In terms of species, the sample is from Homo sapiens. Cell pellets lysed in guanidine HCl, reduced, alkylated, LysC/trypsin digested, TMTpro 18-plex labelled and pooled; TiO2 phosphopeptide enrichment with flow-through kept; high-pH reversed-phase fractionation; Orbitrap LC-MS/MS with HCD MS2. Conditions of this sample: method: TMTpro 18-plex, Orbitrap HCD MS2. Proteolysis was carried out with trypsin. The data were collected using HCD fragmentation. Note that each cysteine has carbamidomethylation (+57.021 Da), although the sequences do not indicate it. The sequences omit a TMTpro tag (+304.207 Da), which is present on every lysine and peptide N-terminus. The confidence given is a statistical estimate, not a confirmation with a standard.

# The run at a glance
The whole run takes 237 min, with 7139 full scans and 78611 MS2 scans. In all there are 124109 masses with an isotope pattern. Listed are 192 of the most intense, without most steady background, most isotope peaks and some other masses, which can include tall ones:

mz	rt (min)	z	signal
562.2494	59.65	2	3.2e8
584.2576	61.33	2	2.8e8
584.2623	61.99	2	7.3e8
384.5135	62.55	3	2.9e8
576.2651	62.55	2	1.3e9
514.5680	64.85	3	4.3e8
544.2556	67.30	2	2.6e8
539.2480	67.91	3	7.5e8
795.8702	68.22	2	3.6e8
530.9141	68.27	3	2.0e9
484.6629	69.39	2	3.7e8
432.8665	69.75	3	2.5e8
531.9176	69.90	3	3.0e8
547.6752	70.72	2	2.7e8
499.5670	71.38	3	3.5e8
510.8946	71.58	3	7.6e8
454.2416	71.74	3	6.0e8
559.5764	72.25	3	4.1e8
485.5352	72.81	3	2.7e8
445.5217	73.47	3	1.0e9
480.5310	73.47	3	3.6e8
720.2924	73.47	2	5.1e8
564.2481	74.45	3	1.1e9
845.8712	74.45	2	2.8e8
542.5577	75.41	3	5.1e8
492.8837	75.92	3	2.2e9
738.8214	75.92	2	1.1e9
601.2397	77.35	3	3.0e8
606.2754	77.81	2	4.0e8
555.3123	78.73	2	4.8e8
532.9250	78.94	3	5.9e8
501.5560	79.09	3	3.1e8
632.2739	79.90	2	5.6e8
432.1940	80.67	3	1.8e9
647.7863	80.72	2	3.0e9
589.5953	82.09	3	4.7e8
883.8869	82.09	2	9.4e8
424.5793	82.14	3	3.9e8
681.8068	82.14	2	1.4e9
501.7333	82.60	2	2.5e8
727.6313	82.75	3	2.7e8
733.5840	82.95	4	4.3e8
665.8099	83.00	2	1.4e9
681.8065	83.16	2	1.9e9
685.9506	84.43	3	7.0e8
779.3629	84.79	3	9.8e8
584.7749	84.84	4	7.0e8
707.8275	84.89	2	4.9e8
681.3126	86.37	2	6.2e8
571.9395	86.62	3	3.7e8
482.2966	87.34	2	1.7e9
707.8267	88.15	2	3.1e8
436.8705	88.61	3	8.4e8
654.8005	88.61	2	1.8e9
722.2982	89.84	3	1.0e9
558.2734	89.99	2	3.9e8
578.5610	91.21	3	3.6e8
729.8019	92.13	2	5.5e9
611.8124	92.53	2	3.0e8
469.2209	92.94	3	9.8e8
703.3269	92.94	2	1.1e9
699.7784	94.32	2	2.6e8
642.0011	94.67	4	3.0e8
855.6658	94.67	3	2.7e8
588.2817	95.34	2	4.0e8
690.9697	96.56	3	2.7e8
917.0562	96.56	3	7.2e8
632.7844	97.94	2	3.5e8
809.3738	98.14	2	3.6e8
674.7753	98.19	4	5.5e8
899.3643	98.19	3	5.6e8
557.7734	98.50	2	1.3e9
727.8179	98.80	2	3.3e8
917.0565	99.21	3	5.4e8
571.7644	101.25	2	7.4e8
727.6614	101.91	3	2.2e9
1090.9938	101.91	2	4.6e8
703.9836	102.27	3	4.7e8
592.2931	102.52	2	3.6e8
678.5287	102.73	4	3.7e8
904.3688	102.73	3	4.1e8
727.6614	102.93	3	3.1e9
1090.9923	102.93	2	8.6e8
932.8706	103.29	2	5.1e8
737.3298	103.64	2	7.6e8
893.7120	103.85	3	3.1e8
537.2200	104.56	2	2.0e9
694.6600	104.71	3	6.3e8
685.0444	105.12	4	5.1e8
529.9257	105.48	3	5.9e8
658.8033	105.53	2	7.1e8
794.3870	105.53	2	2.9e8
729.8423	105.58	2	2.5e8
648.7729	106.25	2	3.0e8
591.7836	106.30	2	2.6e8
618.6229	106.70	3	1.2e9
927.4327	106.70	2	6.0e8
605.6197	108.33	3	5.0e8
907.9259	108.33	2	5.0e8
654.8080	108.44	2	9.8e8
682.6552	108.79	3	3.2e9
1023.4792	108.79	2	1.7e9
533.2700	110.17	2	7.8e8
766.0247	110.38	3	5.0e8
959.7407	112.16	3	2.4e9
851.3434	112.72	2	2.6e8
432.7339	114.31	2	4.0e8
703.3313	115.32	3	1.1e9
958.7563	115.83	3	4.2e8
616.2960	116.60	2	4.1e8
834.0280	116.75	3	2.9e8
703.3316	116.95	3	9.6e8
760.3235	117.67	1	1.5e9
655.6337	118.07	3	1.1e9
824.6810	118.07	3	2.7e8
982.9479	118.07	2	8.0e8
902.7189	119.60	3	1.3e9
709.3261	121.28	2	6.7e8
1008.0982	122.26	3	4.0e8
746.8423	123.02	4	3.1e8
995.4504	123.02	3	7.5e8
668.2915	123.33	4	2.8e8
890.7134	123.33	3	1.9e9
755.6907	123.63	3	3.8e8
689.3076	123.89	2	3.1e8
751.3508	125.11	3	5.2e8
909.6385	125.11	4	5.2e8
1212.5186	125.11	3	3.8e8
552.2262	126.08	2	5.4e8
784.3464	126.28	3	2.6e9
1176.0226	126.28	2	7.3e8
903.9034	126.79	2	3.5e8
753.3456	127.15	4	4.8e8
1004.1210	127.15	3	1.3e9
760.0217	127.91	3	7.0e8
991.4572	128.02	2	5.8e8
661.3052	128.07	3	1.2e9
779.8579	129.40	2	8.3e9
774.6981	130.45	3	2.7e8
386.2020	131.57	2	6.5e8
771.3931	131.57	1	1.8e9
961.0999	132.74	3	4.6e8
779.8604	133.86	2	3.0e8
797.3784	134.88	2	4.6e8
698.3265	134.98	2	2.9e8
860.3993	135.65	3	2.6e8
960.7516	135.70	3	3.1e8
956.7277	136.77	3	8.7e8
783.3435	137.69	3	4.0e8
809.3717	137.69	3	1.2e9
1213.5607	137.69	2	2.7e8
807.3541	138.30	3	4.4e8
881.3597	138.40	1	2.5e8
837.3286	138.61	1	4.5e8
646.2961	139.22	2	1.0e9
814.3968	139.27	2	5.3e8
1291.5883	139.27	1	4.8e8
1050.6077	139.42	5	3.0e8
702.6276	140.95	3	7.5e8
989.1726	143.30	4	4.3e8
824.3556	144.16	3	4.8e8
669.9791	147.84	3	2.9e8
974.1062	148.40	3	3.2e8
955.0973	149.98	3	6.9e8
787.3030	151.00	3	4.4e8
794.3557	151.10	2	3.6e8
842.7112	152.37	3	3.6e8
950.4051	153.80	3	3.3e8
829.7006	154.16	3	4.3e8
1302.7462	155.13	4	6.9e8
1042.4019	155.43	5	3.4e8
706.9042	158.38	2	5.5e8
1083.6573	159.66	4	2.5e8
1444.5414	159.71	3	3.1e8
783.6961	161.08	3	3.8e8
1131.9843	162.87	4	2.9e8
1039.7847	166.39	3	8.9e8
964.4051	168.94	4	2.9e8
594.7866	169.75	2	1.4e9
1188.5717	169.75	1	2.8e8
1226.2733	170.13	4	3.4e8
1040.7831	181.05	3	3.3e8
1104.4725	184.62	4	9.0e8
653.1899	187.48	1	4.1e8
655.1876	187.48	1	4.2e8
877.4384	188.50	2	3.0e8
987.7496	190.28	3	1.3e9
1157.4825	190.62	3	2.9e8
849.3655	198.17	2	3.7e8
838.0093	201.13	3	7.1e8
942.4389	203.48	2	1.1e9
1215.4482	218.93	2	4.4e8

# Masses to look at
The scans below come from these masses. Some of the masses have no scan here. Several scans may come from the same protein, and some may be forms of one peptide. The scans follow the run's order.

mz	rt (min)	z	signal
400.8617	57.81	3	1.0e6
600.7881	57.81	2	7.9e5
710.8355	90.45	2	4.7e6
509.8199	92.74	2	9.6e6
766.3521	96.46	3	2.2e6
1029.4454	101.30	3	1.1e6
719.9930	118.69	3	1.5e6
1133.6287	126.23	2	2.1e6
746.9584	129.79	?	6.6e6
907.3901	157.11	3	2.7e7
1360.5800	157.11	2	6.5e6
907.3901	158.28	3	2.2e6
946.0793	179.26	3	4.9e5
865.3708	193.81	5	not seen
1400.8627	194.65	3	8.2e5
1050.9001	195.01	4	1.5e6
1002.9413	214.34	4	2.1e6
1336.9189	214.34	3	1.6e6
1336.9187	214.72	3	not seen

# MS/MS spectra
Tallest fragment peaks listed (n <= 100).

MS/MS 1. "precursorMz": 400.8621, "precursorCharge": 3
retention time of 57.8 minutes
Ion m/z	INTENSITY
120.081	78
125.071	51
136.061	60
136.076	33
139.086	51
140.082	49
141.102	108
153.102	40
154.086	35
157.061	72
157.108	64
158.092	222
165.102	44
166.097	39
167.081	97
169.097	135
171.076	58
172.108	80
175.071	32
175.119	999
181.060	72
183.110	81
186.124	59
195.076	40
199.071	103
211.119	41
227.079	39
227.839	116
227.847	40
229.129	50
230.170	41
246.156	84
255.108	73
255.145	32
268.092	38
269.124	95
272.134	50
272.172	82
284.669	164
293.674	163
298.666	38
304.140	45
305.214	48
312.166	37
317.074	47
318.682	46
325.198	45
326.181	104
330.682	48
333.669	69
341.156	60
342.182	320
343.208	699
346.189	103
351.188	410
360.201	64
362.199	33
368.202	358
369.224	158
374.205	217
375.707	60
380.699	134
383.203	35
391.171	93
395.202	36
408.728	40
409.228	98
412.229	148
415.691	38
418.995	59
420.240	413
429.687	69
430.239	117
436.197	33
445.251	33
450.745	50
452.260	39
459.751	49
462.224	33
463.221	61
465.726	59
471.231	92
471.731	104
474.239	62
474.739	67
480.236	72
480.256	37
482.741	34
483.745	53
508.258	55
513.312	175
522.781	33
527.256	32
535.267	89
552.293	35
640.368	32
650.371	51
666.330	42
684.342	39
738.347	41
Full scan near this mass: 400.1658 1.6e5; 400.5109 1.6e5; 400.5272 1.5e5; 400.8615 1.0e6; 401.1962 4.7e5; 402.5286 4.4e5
Annotated peaks: 175.119 y1 +R | 246.156 y2 +A | 343.208 y3 +P | 172.108 y3^2 | 391.171 y6^2 +DRS(+79.97) | 420.240 b1 +D | 535.267 b2 +D | 346.189 b3^2 +R | 429.687 b4^2 +S(+79.97) | 157.108 y1-18 | 158.092 y1-17 | 229.129 y2-17 | 325.198 y3-18 | 326.181 y3-17 | 412.229 y4-98 | 284.669 y5-98^2 | 342.182 y6-98^2 | 380.699 b4-98^2 | 368.202 prec-98^3 | 141.102 int. PA-28 | 169.097 int. PA | 272.134 int. DR | 305.214 cleaved tag
Ranking:
1. DDRS(+79.97)PAR [0.99]
From: IQCJ-SCHIP1 readthrough transcript protein (IQCJ-SCHIP1, B3KU38) (or a close relative)

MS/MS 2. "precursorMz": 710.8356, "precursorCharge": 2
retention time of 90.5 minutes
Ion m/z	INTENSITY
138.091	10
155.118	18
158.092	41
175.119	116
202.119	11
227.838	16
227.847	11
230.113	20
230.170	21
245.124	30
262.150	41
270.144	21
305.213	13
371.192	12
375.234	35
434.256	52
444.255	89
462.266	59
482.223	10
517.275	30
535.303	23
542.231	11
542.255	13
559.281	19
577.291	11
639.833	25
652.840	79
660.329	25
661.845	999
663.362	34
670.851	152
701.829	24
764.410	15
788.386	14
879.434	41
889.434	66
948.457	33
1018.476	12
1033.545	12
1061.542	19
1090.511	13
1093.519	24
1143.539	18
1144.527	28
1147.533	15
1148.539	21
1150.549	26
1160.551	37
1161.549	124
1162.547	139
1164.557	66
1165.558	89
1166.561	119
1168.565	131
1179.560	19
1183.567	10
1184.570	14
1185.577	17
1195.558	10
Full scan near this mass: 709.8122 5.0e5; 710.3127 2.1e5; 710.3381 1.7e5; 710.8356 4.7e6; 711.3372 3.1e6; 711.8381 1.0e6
Annotated peaks: 175.119 y1 +R | 262.150 y2 +S | 375.234 y3 +I | 542.231 y4 +S(+79.97) | 434.256 b1 +E | 535.303 b2 +T | 663.362 b3 +Q | 764.410 b4 +T | 879.434 b5 +D | 158.092 y1-17 | 245.124 y2-17 | 444.255 y4-98 | 559.281 y5-98 | 660.329 y6-98 | 788.386 y7-98 | 889.434 y8-98 | 948.457 b6-98 | 1061.542 b7-98 | 661.845 prec-98^2 | 701.829 prec-18^2 | 202.119 int. TQ-28 | 230.113 int. TQ | 305.213 cleaved tag
Ranking:
1. ETQTDS(+79.97)ISR [0.99]
From: Protein phosphatase 1 regulatory subunit 12A (PPP1R12A, O14974)

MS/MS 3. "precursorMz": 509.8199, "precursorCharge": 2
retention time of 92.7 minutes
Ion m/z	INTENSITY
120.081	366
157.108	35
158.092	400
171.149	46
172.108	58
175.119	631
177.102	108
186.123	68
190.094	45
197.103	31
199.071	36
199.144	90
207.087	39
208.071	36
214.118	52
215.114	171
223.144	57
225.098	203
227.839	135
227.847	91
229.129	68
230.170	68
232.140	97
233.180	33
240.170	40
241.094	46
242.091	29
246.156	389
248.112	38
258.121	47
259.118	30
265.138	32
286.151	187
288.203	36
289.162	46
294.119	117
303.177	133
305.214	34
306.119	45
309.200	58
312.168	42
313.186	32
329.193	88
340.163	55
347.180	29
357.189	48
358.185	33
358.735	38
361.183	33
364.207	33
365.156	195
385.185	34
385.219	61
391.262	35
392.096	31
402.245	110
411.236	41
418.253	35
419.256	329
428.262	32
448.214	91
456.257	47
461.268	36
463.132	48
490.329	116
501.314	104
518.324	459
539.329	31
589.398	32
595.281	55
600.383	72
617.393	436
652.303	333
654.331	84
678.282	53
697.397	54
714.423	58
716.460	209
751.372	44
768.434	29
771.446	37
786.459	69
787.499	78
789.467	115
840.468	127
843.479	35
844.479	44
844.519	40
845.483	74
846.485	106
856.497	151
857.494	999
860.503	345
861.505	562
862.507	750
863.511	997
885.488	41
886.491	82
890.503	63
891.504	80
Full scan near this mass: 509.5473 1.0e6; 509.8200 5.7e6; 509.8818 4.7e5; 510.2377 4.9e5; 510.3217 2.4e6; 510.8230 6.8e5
Annotated peaks: 175.119 y1 +R | 232.140 y2 +G | 303.177 y3 +A | 402.245 y4 +V | 501.314 y5 +V | 600.383 y6 +V | 419.256 b1 +N | 518.324 b2 +V | 617.393 b3 +V | 716.460 b4 +V | 787.499 b5 +A | 844.519 b6 +G | 157.108 y1-18 | 158.092 y1-17 | 215.114 y2-17 | 286.151 y3-17 | 385.219 y4-17 | 391.262 a1 | 490.329 a2 | 589.398 a3 | 305.214 cleaved tag
Ranking:
1. NVVVAGR [0.99]
From: IQCJ-SCHIP1 readthrough transcript protein (IQCJ-SCHIP1, B3KU38) (or a close relative)

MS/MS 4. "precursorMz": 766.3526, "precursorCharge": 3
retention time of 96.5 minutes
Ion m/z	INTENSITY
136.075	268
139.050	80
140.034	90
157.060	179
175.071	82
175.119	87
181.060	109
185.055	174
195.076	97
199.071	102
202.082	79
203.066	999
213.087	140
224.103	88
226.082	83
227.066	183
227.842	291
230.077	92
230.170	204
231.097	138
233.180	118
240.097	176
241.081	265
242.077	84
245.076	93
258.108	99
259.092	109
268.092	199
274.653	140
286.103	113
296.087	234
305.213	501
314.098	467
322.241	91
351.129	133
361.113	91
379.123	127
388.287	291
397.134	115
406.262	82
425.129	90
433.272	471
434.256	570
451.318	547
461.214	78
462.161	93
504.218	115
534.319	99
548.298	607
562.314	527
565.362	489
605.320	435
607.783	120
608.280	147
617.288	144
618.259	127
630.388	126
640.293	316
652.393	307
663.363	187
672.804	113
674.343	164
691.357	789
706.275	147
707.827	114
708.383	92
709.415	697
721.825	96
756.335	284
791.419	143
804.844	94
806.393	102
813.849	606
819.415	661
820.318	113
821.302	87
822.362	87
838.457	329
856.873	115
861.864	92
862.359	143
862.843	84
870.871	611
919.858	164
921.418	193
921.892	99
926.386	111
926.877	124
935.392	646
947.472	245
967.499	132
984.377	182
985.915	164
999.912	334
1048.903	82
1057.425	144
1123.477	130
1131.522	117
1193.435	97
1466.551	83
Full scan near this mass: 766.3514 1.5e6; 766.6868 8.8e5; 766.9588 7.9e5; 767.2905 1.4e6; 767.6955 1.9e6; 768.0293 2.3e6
Annotated peaks: 451.318 y1 +K | 565.362 y2 +N | 652.393 y3 +S | 709.415 y4 +G | 838.457 y5 +E | 967.499 y6 +E | 434.256 b1 +E | 562.314 b2 +Q | 691.357 b3 +E | 819.415 b4 +Q | 947.472 b5 +Q | 1131.522 b7-98 | 406.262 a1 | 534.319 a2 | 663.363 a3 | 791.419 a4 | 305.213 cleaved tag
Ranking:
1. EQEQQS(+79.97)DTEEGSNK [0.80]
2. EQEQQSDT(+79.97)EEGSNK [0.20]
The peaks do not settle the modification site.
From: Protein phosphatase 1 regulatory subunit 12A (PPP1R12A, O14974)

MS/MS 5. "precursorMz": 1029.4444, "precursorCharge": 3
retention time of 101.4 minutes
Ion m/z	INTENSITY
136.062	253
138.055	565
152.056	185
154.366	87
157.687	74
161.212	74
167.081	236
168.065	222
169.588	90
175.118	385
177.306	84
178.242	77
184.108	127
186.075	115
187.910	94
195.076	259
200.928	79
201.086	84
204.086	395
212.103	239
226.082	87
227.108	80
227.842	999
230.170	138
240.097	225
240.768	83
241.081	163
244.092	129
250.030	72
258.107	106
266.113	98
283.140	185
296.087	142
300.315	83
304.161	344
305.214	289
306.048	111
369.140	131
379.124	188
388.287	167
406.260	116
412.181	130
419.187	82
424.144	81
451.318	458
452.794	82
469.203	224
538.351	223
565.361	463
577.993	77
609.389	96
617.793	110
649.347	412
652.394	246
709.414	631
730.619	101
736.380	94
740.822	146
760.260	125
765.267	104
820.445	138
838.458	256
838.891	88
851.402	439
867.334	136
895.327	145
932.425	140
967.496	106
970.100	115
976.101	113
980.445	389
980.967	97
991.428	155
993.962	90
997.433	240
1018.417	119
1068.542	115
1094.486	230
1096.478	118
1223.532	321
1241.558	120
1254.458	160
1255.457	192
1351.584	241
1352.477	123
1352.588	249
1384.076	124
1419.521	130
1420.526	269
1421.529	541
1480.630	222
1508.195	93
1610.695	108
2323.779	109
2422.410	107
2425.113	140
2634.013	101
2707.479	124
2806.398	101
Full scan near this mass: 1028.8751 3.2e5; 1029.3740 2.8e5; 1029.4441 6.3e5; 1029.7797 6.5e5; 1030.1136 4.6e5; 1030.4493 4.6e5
Annotated peaks: 451.318 y1 +K | 565.361 y2 +N | 652.394 y3 +S | 709.414 y4 +G | 838.458 y5 +E | 967.496 y6 +E | 1068.542 y7 +T | 406.260 b1 +T | 649.347 b3 +QD | 736.380 b4 +S | 851.402 b5 +D | 980.445 b6 +E | 1094.486 b7 +N | 1223.532 b8 +E | 1351.584 b9 +Q | 1480.630 b10 +E | 820.445 y5-18 | 305.214 cleaved tag | 1352.588 b9 isotope
Ranking:
1. TQDSDENEQEQQS(+79.97)DTEEGSNK [0.95]
From: Protein phosphatase 1 regulatory subunit 12A (PPP1R12A, O14974)

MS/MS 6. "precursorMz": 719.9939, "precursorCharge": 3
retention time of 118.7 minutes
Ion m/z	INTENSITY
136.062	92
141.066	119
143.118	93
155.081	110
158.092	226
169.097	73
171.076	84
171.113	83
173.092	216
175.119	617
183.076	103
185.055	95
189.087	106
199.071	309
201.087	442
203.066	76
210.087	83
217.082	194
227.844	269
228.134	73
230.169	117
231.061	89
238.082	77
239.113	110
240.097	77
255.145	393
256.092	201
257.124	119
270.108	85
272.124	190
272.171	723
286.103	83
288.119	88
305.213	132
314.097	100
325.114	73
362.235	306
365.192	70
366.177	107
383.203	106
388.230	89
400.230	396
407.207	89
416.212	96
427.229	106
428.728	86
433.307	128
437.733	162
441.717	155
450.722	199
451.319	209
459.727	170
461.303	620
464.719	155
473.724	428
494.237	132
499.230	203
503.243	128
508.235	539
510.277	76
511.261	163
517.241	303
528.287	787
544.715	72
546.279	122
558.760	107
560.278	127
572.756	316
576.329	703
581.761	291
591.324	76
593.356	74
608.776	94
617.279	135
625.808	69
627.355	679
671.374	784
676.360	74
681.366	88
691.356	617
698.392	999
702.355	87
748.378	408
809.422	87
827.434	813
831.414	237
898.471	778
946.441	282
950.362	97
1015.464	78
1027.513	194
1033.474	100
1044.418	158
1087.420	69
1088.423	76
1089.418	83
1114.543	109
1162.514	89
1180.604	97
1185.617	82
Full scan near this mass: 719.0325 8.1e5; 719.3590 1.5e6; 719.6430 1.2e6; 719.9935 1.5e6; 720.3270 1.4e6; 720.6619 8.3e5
Annotated peaks: 175.119 y1 +R | 272.171 y2 +P | 400.230 y3 +Q | 528.287 y4 +Q | 627.355 y5 +V | 698.392 y6 +A | 827.434 y7 +E | 898.471 y8 +A | 1027.513 y9 +E | 1114.543 y10 +S | 362.235 b1 +G | 461.303 b2 +V | 576.329 b3 +D | 691.356 b4 +D | 748.378 b5 +G | 1044.418 b7 +T(+79.97)D | 158.092 y1-17 | 255.145 y2-17 | 383.203 y3-17 | 510.277 y4-18 | 511.261 y4-17 | 681.366 y6-17 | 809.422 y7-18 | 831.414 b6-98 | 946.441 b7-98 | 1033.474 b8-98 | 1162.514 b9-98 | 433.307 a2 | 143.118 int. AV-28 | 171.113 int. AV | 173.092 int. EA-28 | 183.076 int. EA-18 | 185.055 int. DS-18 | 189.087 int. SE-28 | 199.071 int. SE-18 | 201.087 int. EA | 203.066 int. DS | 217.082 int. SE | 228.134 int. VQ | 231.061 int. DD | 257.124 int. QQ | 270.108 int. SEA-18 | 272.124 int. AEA | 288.119 int. SEA | 427.229 int. AVQQ | 305.213 cleaved tag
Ranking:
1. GVDDGT(+79.97)DSEAEAVQQPR [0.99]
From: Histone-lysine N-methyltransferase 2B (KMT2B, Q9UMN6)

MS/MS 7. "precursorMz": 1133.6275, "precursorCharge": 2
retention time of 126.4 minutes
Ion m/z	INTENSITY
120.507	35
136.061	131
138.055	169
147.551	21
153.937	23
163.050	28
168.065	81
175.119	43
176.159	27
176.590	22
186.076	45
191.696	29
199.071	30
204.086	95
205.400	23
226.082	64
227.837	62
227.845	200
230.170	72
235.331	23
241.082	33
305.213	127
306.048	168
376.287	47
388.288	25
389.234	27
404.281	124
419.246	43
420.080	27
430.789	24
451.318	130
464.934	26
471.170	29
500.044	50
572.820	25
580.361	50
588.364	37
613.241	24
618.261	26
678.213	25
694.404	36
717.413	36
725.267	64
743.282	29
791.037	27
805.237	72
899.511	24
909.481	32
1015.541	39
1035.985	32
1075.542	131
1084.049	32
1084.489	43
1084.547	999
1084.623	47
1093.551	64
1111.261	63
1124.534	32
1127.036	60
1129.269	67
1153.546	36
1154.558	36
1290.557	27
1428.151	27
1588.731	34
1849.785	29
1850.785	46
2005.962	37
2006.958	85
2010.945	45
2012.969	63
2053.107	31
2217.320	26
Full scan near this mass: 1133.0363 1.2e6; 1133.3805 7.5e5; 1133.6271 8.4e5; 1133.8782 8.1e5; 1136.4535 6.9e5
Annotated peaks: no ion series assigned
Ranking: none found

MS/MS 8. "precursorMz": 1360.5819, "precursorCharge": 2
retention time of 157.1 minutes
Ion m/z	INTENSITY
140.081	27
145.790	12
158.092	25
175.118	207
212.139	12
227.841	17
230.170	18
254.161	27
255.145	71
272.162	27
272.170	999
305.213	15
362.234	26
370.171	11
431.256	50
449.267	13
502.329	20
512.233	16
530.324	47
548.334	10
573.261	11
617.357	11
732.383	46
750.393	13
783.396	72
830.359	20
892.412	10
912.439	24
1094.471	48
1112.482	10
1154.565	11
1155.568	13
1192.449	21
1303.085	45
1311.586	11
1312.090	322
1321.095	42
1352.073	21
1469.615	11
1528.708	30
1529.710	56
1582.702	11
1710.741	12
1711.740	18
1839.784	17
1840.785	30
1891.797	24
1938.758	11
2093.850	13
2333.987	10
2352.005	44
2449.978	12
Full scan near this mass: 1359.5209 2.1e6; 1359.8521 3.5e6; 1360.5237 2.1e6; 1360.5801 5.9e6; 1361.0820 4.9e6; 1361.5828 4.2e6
Annotated peaks: 175.118 y1 +R | 272.170 y2 +P | 573.261 y5 +GED | 783.396 y7 +PL | 912.439 y8 +E | 1154.565 y10 +LE | 1528.708 y14 | 362.234 b1 +G | 449.267 b2 +S | 548.334 b3 +V | 830.359 b5 +S(+79.97)D | 1192.449 b8 +CSD | 158.092 y1-17 | 254.161 y2-18 | 255.145 y2-17 | 370.171 y3-17 | 431.256 b2-18 | 530.324 b3-18 | 617.357 b4-98 | 732.383 b5-98 | 892.412 b6-98 | 1094.471 b8-98 | 1710.741 b14-98 | 1839.784 b15-98 | 1311.586 prec-98^2 | 1352.073 prec-17^2 | 512.233 int. PLGED | 305.213 cleaved tag | 1155.568 y10 isotope | 1529.710 y14 isotope | 1711.740 b14-98 isotope | 1840.785 b15-98 isotope
Ranking:
1. GSVS(+79.97)DCSDGTSELEEPLGEDPR [0.85]
2. GS(+79.97)VSDCSDGTSELEEPLGEDPR [0.05]
The peaks do not settle the modification site.
From: ETS domain-containing transcription factor ERF (ERF, P50548)

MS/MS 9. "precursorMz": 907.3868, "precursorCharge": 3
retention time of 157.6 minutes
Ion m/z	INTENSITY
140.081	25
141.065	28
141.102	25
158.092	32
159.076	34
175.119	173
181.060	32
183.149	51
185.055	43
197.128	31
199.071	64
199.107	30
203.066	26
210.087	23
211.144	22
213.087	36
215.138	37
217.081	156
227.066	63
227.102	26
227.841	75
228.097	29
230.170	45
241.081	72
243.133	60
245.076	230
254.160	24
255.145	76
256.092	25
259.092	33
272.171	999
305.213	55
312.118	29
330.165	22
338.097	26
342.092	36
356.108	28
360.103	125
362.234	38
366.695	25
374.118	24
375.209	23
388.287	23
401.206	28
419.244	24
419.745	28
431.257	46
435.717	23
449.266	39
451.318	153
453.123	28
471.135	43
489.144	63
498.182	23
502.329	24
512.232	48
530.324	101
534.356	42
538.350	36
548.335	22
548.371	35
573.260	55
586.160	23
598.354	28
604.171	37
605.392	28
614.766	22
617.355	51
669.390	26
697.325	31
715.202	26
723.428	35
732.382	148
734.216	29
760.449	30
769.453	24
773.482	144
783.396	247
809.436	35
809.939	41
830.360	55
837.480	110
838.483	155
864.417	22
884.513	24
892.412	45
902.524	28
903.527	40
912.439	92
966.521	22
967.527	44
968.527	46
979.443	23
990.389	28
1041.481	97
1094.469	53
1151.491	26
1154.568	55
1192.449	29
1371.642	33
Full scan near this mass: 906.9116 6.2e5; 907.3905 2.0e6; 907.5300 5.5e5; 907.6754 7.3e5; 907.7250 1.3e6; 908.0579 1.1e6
The same neutral mass as scan 8, in a different charge state. Recurring here: that scan's b5, b8, y1, y2, y5, y7, y8 and y10.
Annotated peaks: 175.119 y1 +R | 272.171 y2 +P | 573.260 y5 +GED | 783.396 y7 +PL | 912.439 y8 +E | 1041.481 y9 +E | 1154.568 y10 +L | 362.234 b1 +G | 449.266 b2 +S | 548.335 b3 +V | 830.360 b5 +S(+79.97)D | 990.389 b6 +C | 1192.449 b8 +SD | 158.092 y1-17 | 254.160 y2-18 | 255.145 y2-17 | 431.257 b2-18 | 530.324 b3-18 | 617.355 b4-98 | 697.325 b4-18 | 732.382 b5-98 | 892.412 b6-98 | 979.443 b7-98 | 1094.469 b8-98 | 1151.491 b9-98 | 141.065 int. GT-18 | 159.076 int. GT | 183.149 int. PL-28 | 185.055 int. SD-18 | 199.071 int. SE-18 | 199.107 int. EP-28 | 203.066 int. SD | 211.144 int. PL | 213.087 int. DP | 215.138 int. EL-28 | 217.081 int. SE | 227.066 int. ED-18 | 227.102 int. EP | 241.081 int. EE-18 | 243.133 int. EL | 245.076 int. ED | 259.092 int. EE | 330.165 int. SEL | 512.232 int. PLGED | 305.213 cleaved tag
Ranking:
1. GSVS(+79.97)DCSDGTSELEEPLGEDPR [0.85]
2. GS(+79.97)VSDCSDGTSELEEPLGEDPR [0.15]
The peaks do not settle the modification site.
From: ETS domain-containing transcription factor ERF (ERF, P50548)

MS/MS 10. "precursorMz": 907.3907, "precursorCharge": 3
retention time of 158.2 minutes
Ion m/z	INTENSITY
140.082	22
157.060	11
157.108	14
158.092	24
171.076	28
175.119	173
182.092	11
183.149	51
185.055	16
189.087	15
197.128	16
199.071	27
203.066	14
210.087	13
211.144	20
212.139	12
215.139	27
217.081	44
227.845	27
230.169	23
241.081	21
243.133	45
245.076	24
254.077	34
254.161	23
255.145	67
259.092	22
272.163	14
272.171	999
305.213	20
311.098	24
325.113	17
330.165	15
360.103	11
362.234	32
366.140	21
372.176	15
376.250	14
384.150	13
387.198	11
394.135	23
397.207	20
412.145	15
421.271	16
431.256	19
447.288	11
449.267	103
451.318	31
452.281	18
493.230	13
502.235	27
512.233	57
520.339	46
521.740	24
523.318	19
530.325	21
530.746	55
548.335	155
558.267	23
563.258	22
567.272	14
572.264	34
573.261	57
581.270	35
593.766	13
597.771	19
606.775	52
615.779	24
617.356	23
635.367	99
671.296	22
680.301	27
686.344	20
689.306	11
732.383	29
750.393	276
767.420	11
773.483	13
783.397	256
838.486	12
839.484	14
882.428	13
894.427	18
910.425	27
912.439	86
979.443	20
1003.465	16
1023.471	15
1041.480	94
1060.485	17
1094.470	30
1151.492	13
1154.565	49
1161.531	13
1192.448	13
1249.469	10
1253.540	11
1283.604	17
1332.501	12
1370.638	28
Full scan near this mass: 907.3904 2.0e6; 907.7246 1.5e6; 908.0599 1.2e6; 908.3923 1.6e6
Same neutral mass as scan 8, at another charge. A modification may sit on another residue here, which would move the fragments between the two sites. Shared peaks include scan 8's b3, b8, y1, y2, y5, y7, y8 and y10.
Annotated peaks: 175.119 y1 +R | 272.171 y2 +P | 387.198 y3 +D | 573.261 y5 +GE | 686.344 y6 +L | 783.397 y7 +P | 912.439 y8 +E | 1041.480 y9 +E | 1154.565 y10 +L | 1283.604 y11 +E | 1370.638 y12 +S | 362.234 b1 +G | 449.267 b2 +S | 548.335 b3 +V | 635.367 b4 +S | 750.393 b5 +D | 910.425 b6 +C | 1192.448 b8 +S(+79.97)D | 1249.469 b9 +G | 157.108 y1-18 | 158.092 y1-17 | 254.161 y2-18 | 255.145 y2-17 | 894.427 y8-18 | 1023.471 y9-18 | 431.256 b2-18 | 530.325 b3-18 | 617.356 b4-18 | 732.383 b5-18 | 979.443 b7-98 | 1094.470 b8-98 | 1151.492 b9-98 | 1332.501 b10-18 | 421.271 a2 | 520.339 a3 | 882.428 a6 | 171.076 int. TS-18 | 183.149 int. PL-28 | 185.055 int. SD-18 | 189.087 int. TS | 199.071 int. SE-18 | 203.066 int. SD | 211.144 int. PL | 215.139 int. EL-28 | 217.081 int. SE | 241.081 int. EE-18 | 243.133 int. EL | 245.076 int. ED | 259.092 int. EE | 330.165 int. SEL | 372.176 int. ELE | 397.207 int. EPLG | 512.233 int. PLGED | 305.213 cleaved tag
Ranking:
1. GSVSDCS(+79.97)DGTSELEEPLGEDPR [0.99]
From: ETS domain-containing transcription factor ERF (ERF, P50548)

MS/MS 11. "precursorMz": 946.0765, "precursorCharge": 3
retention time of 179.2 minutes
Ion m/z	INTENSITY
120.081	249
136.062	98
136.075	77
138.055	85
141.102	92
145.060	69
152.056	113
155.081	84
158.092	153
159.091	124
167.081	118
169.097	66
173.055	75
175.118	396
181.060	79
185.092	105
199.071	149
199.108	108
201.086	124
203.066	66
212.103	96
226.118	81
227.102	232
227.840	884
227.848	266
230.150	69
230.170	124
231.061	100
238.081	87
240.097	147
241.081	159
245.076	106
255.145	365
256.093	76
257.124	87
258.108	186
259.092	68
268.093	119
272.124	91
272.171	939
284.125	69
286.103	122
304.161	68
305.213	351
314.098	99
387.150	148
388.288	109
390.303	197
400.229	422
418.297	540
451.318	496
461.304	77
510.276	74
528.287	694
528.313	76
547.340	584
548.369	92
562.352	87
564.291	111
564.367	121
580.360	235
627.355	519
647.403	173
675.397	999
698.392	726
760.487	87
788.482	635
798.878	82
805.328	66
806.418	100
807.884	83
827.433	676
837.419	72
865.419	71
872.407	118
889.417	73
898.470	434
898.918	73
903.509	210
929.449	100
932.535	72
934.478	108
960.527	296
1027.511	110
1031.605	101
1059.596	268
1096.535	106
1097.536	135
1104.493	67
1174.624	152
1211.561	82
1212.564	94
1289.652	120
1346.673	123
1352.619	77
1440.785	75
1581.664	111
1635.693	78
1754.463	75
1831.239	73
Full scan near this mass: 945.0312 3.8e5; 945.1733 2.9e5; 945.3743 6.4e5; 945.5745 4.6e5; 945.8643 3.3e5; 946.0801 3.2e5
Against scan 6, this peptide measures about 678.25 Da heavier. Shared peaks include scan 6's y2, y3, y4, y5, y6, y7, y8 and y9.
Annotated peaks: 175.118 y1 +R | 272.171 y2 +P | 400.229 y3 +Q | 528.287 y4 +Q | 627.355 y5 +V | 698.392 y6 +A | 827.433 y7 +E | 898.470 y8 +A | 1027.511 y9 +E | 418.297 b1 +I | 547.340 b2 +E | 675.397 b3 +Q | 788.482 b4 +L | 903.509 b5 +D | 960.527 b6 +G | 1059.596 b7 +V | 1174.624 b8 +D | 1289.652 b9 +D | 1346.673 b10 +G | 158.092 y1-17 | 255.145 y2-17 | 510.276 y4-18 | 1096.535 y10-98 | 1211.561 y11-98 | 390.303 a1 | 647.403 a3 | 760.487 a4 | 932.535 a6 | 1031.605 a7 | 145.060 int. DG-28 | 173.055 int. DG | 201.086 int. EA | 203.066 int. DD-28 | 226.118 int. QP | 231.061 int. DD | 240.097 int. EQ-18 | 257.124 int. QQ | 258.108 int. EQ | 272.124 int. DGV | 387.150 int. DGVD | 305.213 cleaved tag | 1097.536 y10-98 isotope | 1212.564 y11-98 isotope
Ranking:
1. IEQLDGVDDGT(+79.97)DS(+79.97)EAEAVQQPR [0.99]
From: Histone-lysine N-methyltransferase 2B (KMT2B, Q9UMN6)

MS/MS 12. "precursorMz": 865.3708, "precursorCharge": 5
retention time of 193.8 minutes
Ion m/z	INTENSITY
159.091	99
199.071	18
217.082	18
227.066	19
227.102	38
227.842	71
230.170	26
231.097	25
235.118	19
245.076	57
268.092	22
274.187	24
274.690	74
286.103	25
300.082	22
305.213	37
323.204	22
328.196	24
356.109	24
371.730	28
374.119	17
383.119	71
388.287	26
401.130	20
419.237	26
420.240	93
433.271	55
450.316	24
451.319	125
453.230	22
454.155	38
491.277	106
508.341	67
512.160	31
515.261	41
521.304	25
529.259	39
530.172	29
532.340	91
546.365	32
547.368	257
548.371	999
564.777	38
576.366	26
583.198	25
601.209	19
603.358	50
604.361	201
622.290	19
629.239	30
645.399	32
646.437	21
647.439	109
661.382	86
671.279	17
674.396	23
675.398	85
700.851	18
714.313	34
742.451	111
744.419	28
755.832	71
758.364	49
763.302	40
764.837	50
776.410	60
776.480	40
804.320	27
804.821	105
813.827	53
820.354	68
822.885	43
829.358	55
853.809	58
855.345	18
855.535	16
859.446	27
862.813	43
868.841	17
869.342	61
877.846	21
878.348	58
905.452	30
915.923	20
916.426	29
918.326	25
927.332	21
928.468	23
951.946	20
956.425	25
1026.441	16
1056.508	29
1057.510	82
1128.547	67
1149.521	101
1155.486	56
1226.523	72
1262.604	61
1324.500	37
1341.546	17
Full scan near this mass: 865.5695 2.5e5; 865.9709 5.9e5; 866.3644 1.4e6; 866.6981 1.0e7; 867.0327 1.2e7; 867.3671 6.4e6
Annotated peaks: 451.319 y1 +K | 508.341 y2 +G | 645.399 y3 +H | 323.204 y3^2 | 742.451 y4 +P | 371.730 y4^2 | 855.535 y5 +L | 521.304 y7^2 +AD | 700.851 y10^2 +EDD | 758.364 y11^2 +D | 822.885 y12^2 +E | 915.923 y13^2 +W | 433.271 b2 +GA | 532.340 b3 +V | 661.382 b4 +E | 159.091 imm W | 305.213 cleaved tag | 916.426 y13^2 isotope
Ranking:
1. GAVENEEDLPELS(+79.97)DS(+79.97)GDEAAWEDEDDADLPHGK [0.90]
From: Protein arginine N-methyltransferase 3 (PRMT3, O60678)

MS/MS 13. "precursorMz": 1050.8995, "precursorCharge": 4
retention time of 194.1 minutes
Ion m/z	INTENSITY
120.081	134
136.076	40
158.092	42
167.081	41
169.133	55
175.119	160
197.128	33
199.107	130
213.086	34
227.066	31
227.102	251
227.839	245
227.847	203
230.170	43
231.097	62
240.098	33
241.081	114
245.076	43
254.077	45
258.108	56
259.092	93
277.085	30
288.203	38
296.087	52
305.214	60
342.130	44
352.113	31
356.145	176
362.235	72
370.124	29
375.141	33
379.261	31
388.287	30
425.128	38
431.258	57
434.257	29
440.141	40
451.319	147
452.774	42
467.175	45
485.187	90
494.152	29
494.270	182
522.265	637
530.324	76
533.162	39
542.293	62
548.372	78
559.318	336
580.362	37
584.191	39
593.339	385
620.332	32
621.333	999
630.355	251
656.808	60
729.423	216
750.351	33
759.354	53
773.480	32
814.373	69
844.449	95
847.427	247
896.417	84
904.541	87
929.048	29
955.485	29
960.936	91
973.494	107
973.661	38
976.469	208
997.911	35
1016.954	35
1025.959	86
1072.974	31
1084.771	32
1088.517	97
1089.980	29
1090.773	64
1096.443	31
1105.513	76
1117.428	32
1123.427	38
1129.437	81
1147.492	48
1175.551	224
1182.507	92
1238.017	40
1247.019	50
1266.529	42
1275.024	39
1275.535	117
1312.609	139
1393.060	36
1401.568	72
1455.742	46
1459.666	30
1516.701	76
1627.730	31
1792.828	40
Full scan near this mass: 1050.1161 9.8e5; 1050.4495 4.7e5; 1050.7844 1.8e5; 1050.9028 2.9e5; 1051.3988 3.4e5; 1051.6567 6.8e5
Annotated peaks: 175.119 y1 +R | 288.203 y2 +L | 559.318 y5 +PSS | 630.355 y6 +A | 729.423 y7 +V | 844.449 y8 +D | 973.494 y9 +E | 1088.517 y10 +D | 1175.551 y11 +S | 1312.609 y12 +H | 656.808 y12^2 | 1459.666 y13 +F | 1516.701 y14 +G | 896.417 y16^2 +FQ | 960.936 y17^2 +E | 1089.980 y19^2 +EE | 1147.492 y20^2 +D | 362.235 b1 +G | 522.265 b2 +C | 621.333 b3 +V | 847.427 b5 +PE | 976.469 b6 +E | 1105.513 b7 +E | 158.092 y1-17 | 542.293 y5-17 | 955.485 y9-18 | 1627.730 y15-17 | 814.373 y15-17^2 | 1016.954 y18-17^2 | 1275.024 y23-98^2 | 494.270 a2 | 593.339 a3 | 169.133 int. VP-28 | 197.128 int. VP | 199.107 int. PE-28 | 227.066 int. DE-18 | 227.102 int. PE | 231.097 int. EE-28 | 241.081 int. EE-18 | 245.076 int. DE | 259.092 int. EE | 356.145 int. PEE | 485.187 int. PEEE | 120.081 imm F | 305.214 cleaved tag | 1275.535 y23-98^2 isotope
Ranking:
1. GCVPEEES(+79.97)S(+79.97)DGES(+79.97)DEEEFQGFHSDEDVAPSSLR [0.95]
From: Histone-lysine N-methyltransferase 2B (KMT2B, Q9UMN6)

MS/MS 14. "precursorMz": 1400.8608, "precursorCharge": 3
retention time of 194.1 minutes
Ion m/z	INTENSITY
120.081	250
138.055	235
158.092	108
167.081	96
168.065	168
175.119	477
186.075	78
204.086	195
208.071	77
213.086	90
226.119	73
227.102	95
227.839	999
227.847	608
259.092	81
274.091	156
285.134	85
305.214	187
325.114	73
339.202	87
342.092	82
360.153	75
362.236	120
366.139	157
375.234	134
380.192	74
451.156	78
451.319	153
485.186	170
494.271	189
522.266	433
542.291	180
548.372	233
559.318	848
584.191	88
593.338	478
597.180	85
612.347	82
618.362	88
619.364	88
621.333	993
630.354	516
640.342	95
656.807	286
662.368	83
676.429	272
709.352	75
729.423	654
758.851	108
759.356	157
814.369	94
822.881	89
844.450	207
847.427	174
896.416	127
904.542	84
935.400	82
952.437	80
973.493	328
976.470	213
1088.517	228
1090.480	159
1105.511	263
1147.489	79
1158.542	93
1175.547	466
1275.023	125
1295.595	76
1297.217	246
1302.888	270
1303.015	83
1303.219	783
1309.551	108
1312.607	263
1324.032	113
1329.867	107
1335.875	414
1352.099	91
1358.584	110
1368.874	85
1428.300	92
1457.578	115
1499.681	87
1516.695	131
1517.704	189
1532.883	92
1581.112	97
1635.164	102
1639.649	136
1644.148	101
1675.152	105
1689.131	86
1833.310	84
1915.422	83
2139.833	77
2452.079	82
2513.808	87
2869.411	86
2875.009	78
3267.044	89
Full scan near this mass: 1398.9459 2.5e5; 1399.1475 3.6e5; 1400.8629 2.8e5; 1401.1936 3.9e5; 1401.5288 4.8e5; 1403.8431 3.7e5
The same neutral mass as scan 13, at another charge and at about the same time. Recurring here: scan 13's y9, y10, y11, y12, y12^2, y14, y16^2 and y20^2.
Annotated peaks: 175.119 y1 +R | 375.234 y3 +SL | 559.318 y5 +PS | 630.354 y6 +A | 729.423 y7 +V | 844.450 y8 +D | 973.493 y9 +E | 1088.517 y10 +D | 1175.547 y11 +S | 1312.607 y12 +H | 656.807 y12^2 | 1516.695 y14 +GF | 758.851 y14^2 | 822.881 y15^2 +Q | 896.416 y16^2 +F | 1147.489 y20^2 | 1324.032 y23^2 +GES(+79.97) | 362.236 b1 +G | 522.266 b2 +C | 621.333 b3 +V | 847.427 b5 +PE | 976.470 b6 +E | 1105.511 b7 +E | 158.092 y1-17 | 542.291 y5-17 | 612.347 y6-18 | 1499.681 y14-17 | 814.369 y15-17^2 | 1275.023 y23-98^2 | 494.271 a2 | 593.338 a3 | 227.102 int. PE | 259.092 int. EE | 285.134 int. FH | 485.186 int. PEEE | 120.081 imm F | 305.214 cleaved tag | 759.356 y14^2 isotope | 1517.704 y14 isotope
Ranking:
1. GCVPEEES(+79.97)S(+79.97)DGES(+79.97)DEEEFQGFHSDEDVAPSSLR [0.98]
From: Histone-lysine N-methyltransferase 2B (KMT2B, Q9UMN6)

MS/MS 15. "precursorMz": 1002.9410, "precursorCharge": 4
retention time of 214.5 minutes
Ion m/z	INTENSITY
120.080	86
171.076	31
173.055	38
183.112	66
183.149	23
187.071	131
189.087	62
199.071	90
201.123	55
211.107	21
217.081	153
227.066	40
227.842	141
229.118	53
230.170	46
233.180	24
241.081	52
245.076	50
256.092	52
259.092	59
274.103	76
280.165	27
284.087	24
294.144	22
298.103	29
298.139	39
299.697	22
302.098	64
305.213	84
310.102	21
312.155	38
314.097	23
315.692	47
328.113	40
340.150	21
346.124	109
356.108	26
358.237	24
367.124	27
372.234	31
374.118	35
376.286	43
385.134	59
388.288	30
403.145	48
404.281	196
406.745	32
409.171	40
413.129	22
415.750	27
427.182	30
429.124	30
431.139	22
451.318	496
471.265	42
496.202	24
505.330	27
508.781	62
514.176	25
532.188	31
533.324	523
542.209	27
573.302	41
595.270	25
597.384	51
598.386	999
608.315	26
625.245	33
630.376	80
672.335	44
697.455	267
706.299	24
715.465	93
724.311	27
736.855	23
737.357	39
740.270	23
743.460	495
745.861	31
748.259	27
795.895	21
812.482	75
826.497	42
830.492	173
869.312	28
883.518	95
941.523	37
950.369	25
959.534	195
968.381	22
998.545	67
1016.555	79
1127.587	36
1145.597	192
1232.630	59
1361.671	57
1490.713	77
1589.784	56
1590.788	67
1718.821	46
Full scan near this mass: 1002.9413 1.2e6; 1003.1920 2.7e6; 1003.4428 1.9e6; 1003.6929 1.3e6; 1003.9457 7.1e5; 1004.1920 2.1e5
Annotated peaks: 451.318 y1 +K | 598.386 y2 +F | 299.697 y2^2 | 697.455 y3 +V | 826.497 y4 +E | 883.518 y5 +G | 998.545 y6 +D | 1127.587 y7 +E | 404.281 b1 +V | 533.324 b2 +E | 630.376 b3 +P | 743.460 b4 +I | 830.492 b5 +S | 959.534 b6 +E | 1016.555 b7 +G | 1145.597 b8 +E | 1232.630 b9 +S | 1361.671 b10 +E | 1490.713 b11 +E | 1589.784 b12 +V | 1718.821 b13 +E | 812.482 b5-18 | 941.523 b6-18 | 376.286 a1 | 505.330 a2 | 715.465 a4 | 173.055 int. DG | 183.112 int. IS-18 | 187.071 int. EG | 189.087 int. SE-28 | 199.071 int. SE-18 | 201.123 int. IS | 211.107 int. EV-18 | 217.081 int. SE | 227.066 int. DE-18 | 229.118 int. EV | 241.081 int. EE-18 | 245.076 int. DE | 256.092 int. SEG-18 | 259.092 int. EE | 274.103 int. SEG | 284.087 int. EDG-18 | 302.098 int. EDG | 328.113 int. ESE-18 | 346.124 int. ESE | 356.108 int. EDE-18 | 374.118 int. EDE | 403.145 int. SEGE | 431.139 int. EEDG | 120.080 imm F | 305.213 cleaved tag | 1590.788 b12 isotope
Ranking:
1. VEPISEGESEEVEVT(+79.97)DIS(+79.97)DEDEEDGEVFK [0.99]
From: ETS domain-containing transcription factor ERF (ERF, P50548)

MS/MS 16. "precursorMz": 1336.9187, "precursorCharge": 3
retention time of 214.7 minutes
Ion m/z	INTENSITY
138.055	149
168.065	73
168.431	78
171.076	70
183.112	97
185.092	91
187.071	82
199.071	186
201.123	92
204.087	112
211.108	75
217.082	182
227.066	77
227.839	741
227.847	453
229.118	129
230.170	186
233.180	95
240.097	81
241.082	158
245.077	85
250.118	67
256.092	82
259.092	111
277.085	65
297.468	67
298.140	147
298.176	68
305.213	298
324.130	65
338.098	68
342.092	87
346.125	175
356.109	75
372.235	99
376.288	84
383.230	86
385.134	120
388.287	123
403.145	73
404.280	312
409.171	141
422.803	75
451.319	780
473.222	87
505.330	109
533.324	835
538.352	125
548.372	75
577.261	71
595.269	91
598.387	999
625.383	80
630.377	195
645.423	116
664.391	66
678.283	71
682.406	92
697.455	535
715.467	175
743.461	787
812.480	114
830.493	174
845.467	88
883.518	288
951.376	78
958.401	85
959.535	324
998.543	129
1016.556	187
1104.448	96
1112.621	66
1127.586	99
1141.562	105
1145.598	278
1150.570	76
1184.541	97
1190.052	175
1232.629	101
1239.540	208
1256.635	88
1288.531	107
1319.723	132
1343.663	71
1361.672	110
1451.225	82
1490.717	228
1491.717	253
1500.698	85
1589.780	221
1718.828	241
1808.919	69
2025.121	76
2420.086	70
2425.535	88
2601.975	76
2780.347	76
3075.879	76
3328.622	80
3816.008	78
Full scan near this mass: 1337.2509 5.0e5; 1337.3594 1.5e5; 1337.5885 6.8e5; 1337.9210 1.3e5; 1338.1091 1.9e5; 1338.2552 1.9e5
The same neutral mass as scan 15, at another charge and at about the same time. Recurring here: scan 15's b12, b13, y1, y2, y3, y5, y6 and y7.
Annotated peaks: 451.319 y1 +K | 598.387 y2 +F | 697.455 y3 +V | 883.518 y5 +GE | 998.543 y6 +D | 1127.586 y7 +E | 1256.635 y8 +E | 1500.698 y10 +ED | 404.280 b1 +V | 533.324 b2 +E | 630.377 b3 +P | 743.461 b4 +I | 830.493 b5 +S | 959.535 b6 +E | 1016.556 b7 +G | 1145.598 b8 +E | 1232.629 b9 +S | 1361.672 b10 +E | 1490.717 b11 +E | 1589.780 b12 +V | 1718.828 b13 +E | 812.480 b5-18 | 1343.663 b10-18 | 376.288 a1 | 505.330 a2 | 715.467 a4 | 183.112 int. IS-18 | 187.071 int. EG | 199.071 int. SE-18 | 201.123 int. IS | 211.108 int. EV-18 | 217.082 int. SE | 227.066 int. DE-18 | 229.118 int. EV | 241.082 int. EE-18 | 245.077 int. DE | 259.092 int. EE | 298.176 int. PIS | 346.125 int. ESE | 403.145 int. SEGE | 305.213 cleaved tag | 1491.717 b11 isotope
Ranking:
1. VEPISEGESEEVEVT(+79.97)DIS(+79.97)DEDEEDGEVFK [0.99]
From: ETS domain-containing transcription factor ERF (ERF, P50548)

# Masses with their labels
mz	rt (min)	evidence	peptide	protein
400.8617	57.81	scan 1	DDRS(+79.97)PAR	IQCJ-SCHIP1 (or a close relative)
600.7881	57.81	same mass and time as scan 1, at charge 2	DDRS(+79.97)PAR	IQCJ-SCHIP1 (or a close relative)
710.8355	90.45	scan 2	ETQTDS(+79.97)ISR	PPP1R12A
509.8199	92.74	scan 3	NVVVAGR	IQCJ-SCHIP1 (or a close relative)
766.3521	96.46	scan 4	EQEQQS(+79.97)DTEEGSNK (site uncertain)	PPP1R12A
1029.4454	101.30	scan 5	TQDSDENEQEQQS(+79.97)DTEEGSNK	PPP1R12A
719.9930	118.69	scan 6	GVDDGT(+79.97)DSEAEAVQQPR	KMT2B
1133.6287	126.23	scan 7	unlabelled	-
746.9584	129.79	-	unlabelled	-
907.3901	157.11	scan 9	GSVS(+79.97)DCSDGTSELEEPLGEDPR (site uncertain)	ERF
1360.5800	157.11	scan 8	GSVS(+79.97)DCSDGTSELEEPLGEDPR (site uncertain)	ERF
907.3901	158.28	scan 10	GSVSDCS(+79.97)DGTSELEEPLGEDPR	ERF
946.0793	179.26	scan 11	IEQLDGVDDGT(+79.97)DS(+79.97)EAEAVQQPR	KMT2B
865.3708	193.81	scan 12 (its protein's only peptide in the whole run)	GAVENEEDLPELS(+79.97)DS(+79.97)GDEAAWEDEDDADLPHGK	PRMT3 (rests on one peptide)
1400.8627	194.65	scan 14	GCVPEEES(+79.97)S(+79.97)DGES(+79.97)DEEEFQGFHSDEDVAPSSLR	KMT2B
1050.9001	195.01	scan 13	GCVPEEES(+79.97)S(+79.97)DGES(+79.97)DEEEFQGFHSDEDVAPSSLR	KMT2B
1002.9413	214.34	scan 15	VEPISEGESEEVEVT(+79.97)DIS(+79.97)DEDEEDGEVFK	ERF
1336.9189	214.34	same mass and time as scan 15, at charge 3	VEPISEGESEEVEVT(+79.97)DIS(+79.97)DEDEEDGEVFK	ERF
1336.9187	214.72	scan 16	VEPISEGESEEVEVT(+79.97)DIS(+79.97)DEDEEDGEVFK	ERF

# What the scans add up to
- Scans 1 and 3: 2 peptides of IQCJ-SCHIP1 readthrough transcript protein (IQCJ-SCHIP1, B3KU38). These scans cover residues 190-196 and 241-247 of its 563 residues. Each could also come from a close relative.
- Scans 2, 4 and 5: 3 peptides of Protein phosphatase 1 regulatory subunit 12A (PPP1R12A, O14974). These scans cover residues 859-879 and 881-889 of its 1030 residues.
- Scans 6, 11, 13 and 14: 3 peptides of Histone-lysine N-methyltransferase 2B (KMT2B, Q9UMN6). These scans cover residues 106-138 and 2058-2079 of its 2715 residues.
- Scans 8, 9, 10, 15 and 16: 2 peptides of ETS domain-containing transcription factor ERF (ERF, P50548). These scans cover residues 184-205 and 427-455 of its 548 residues.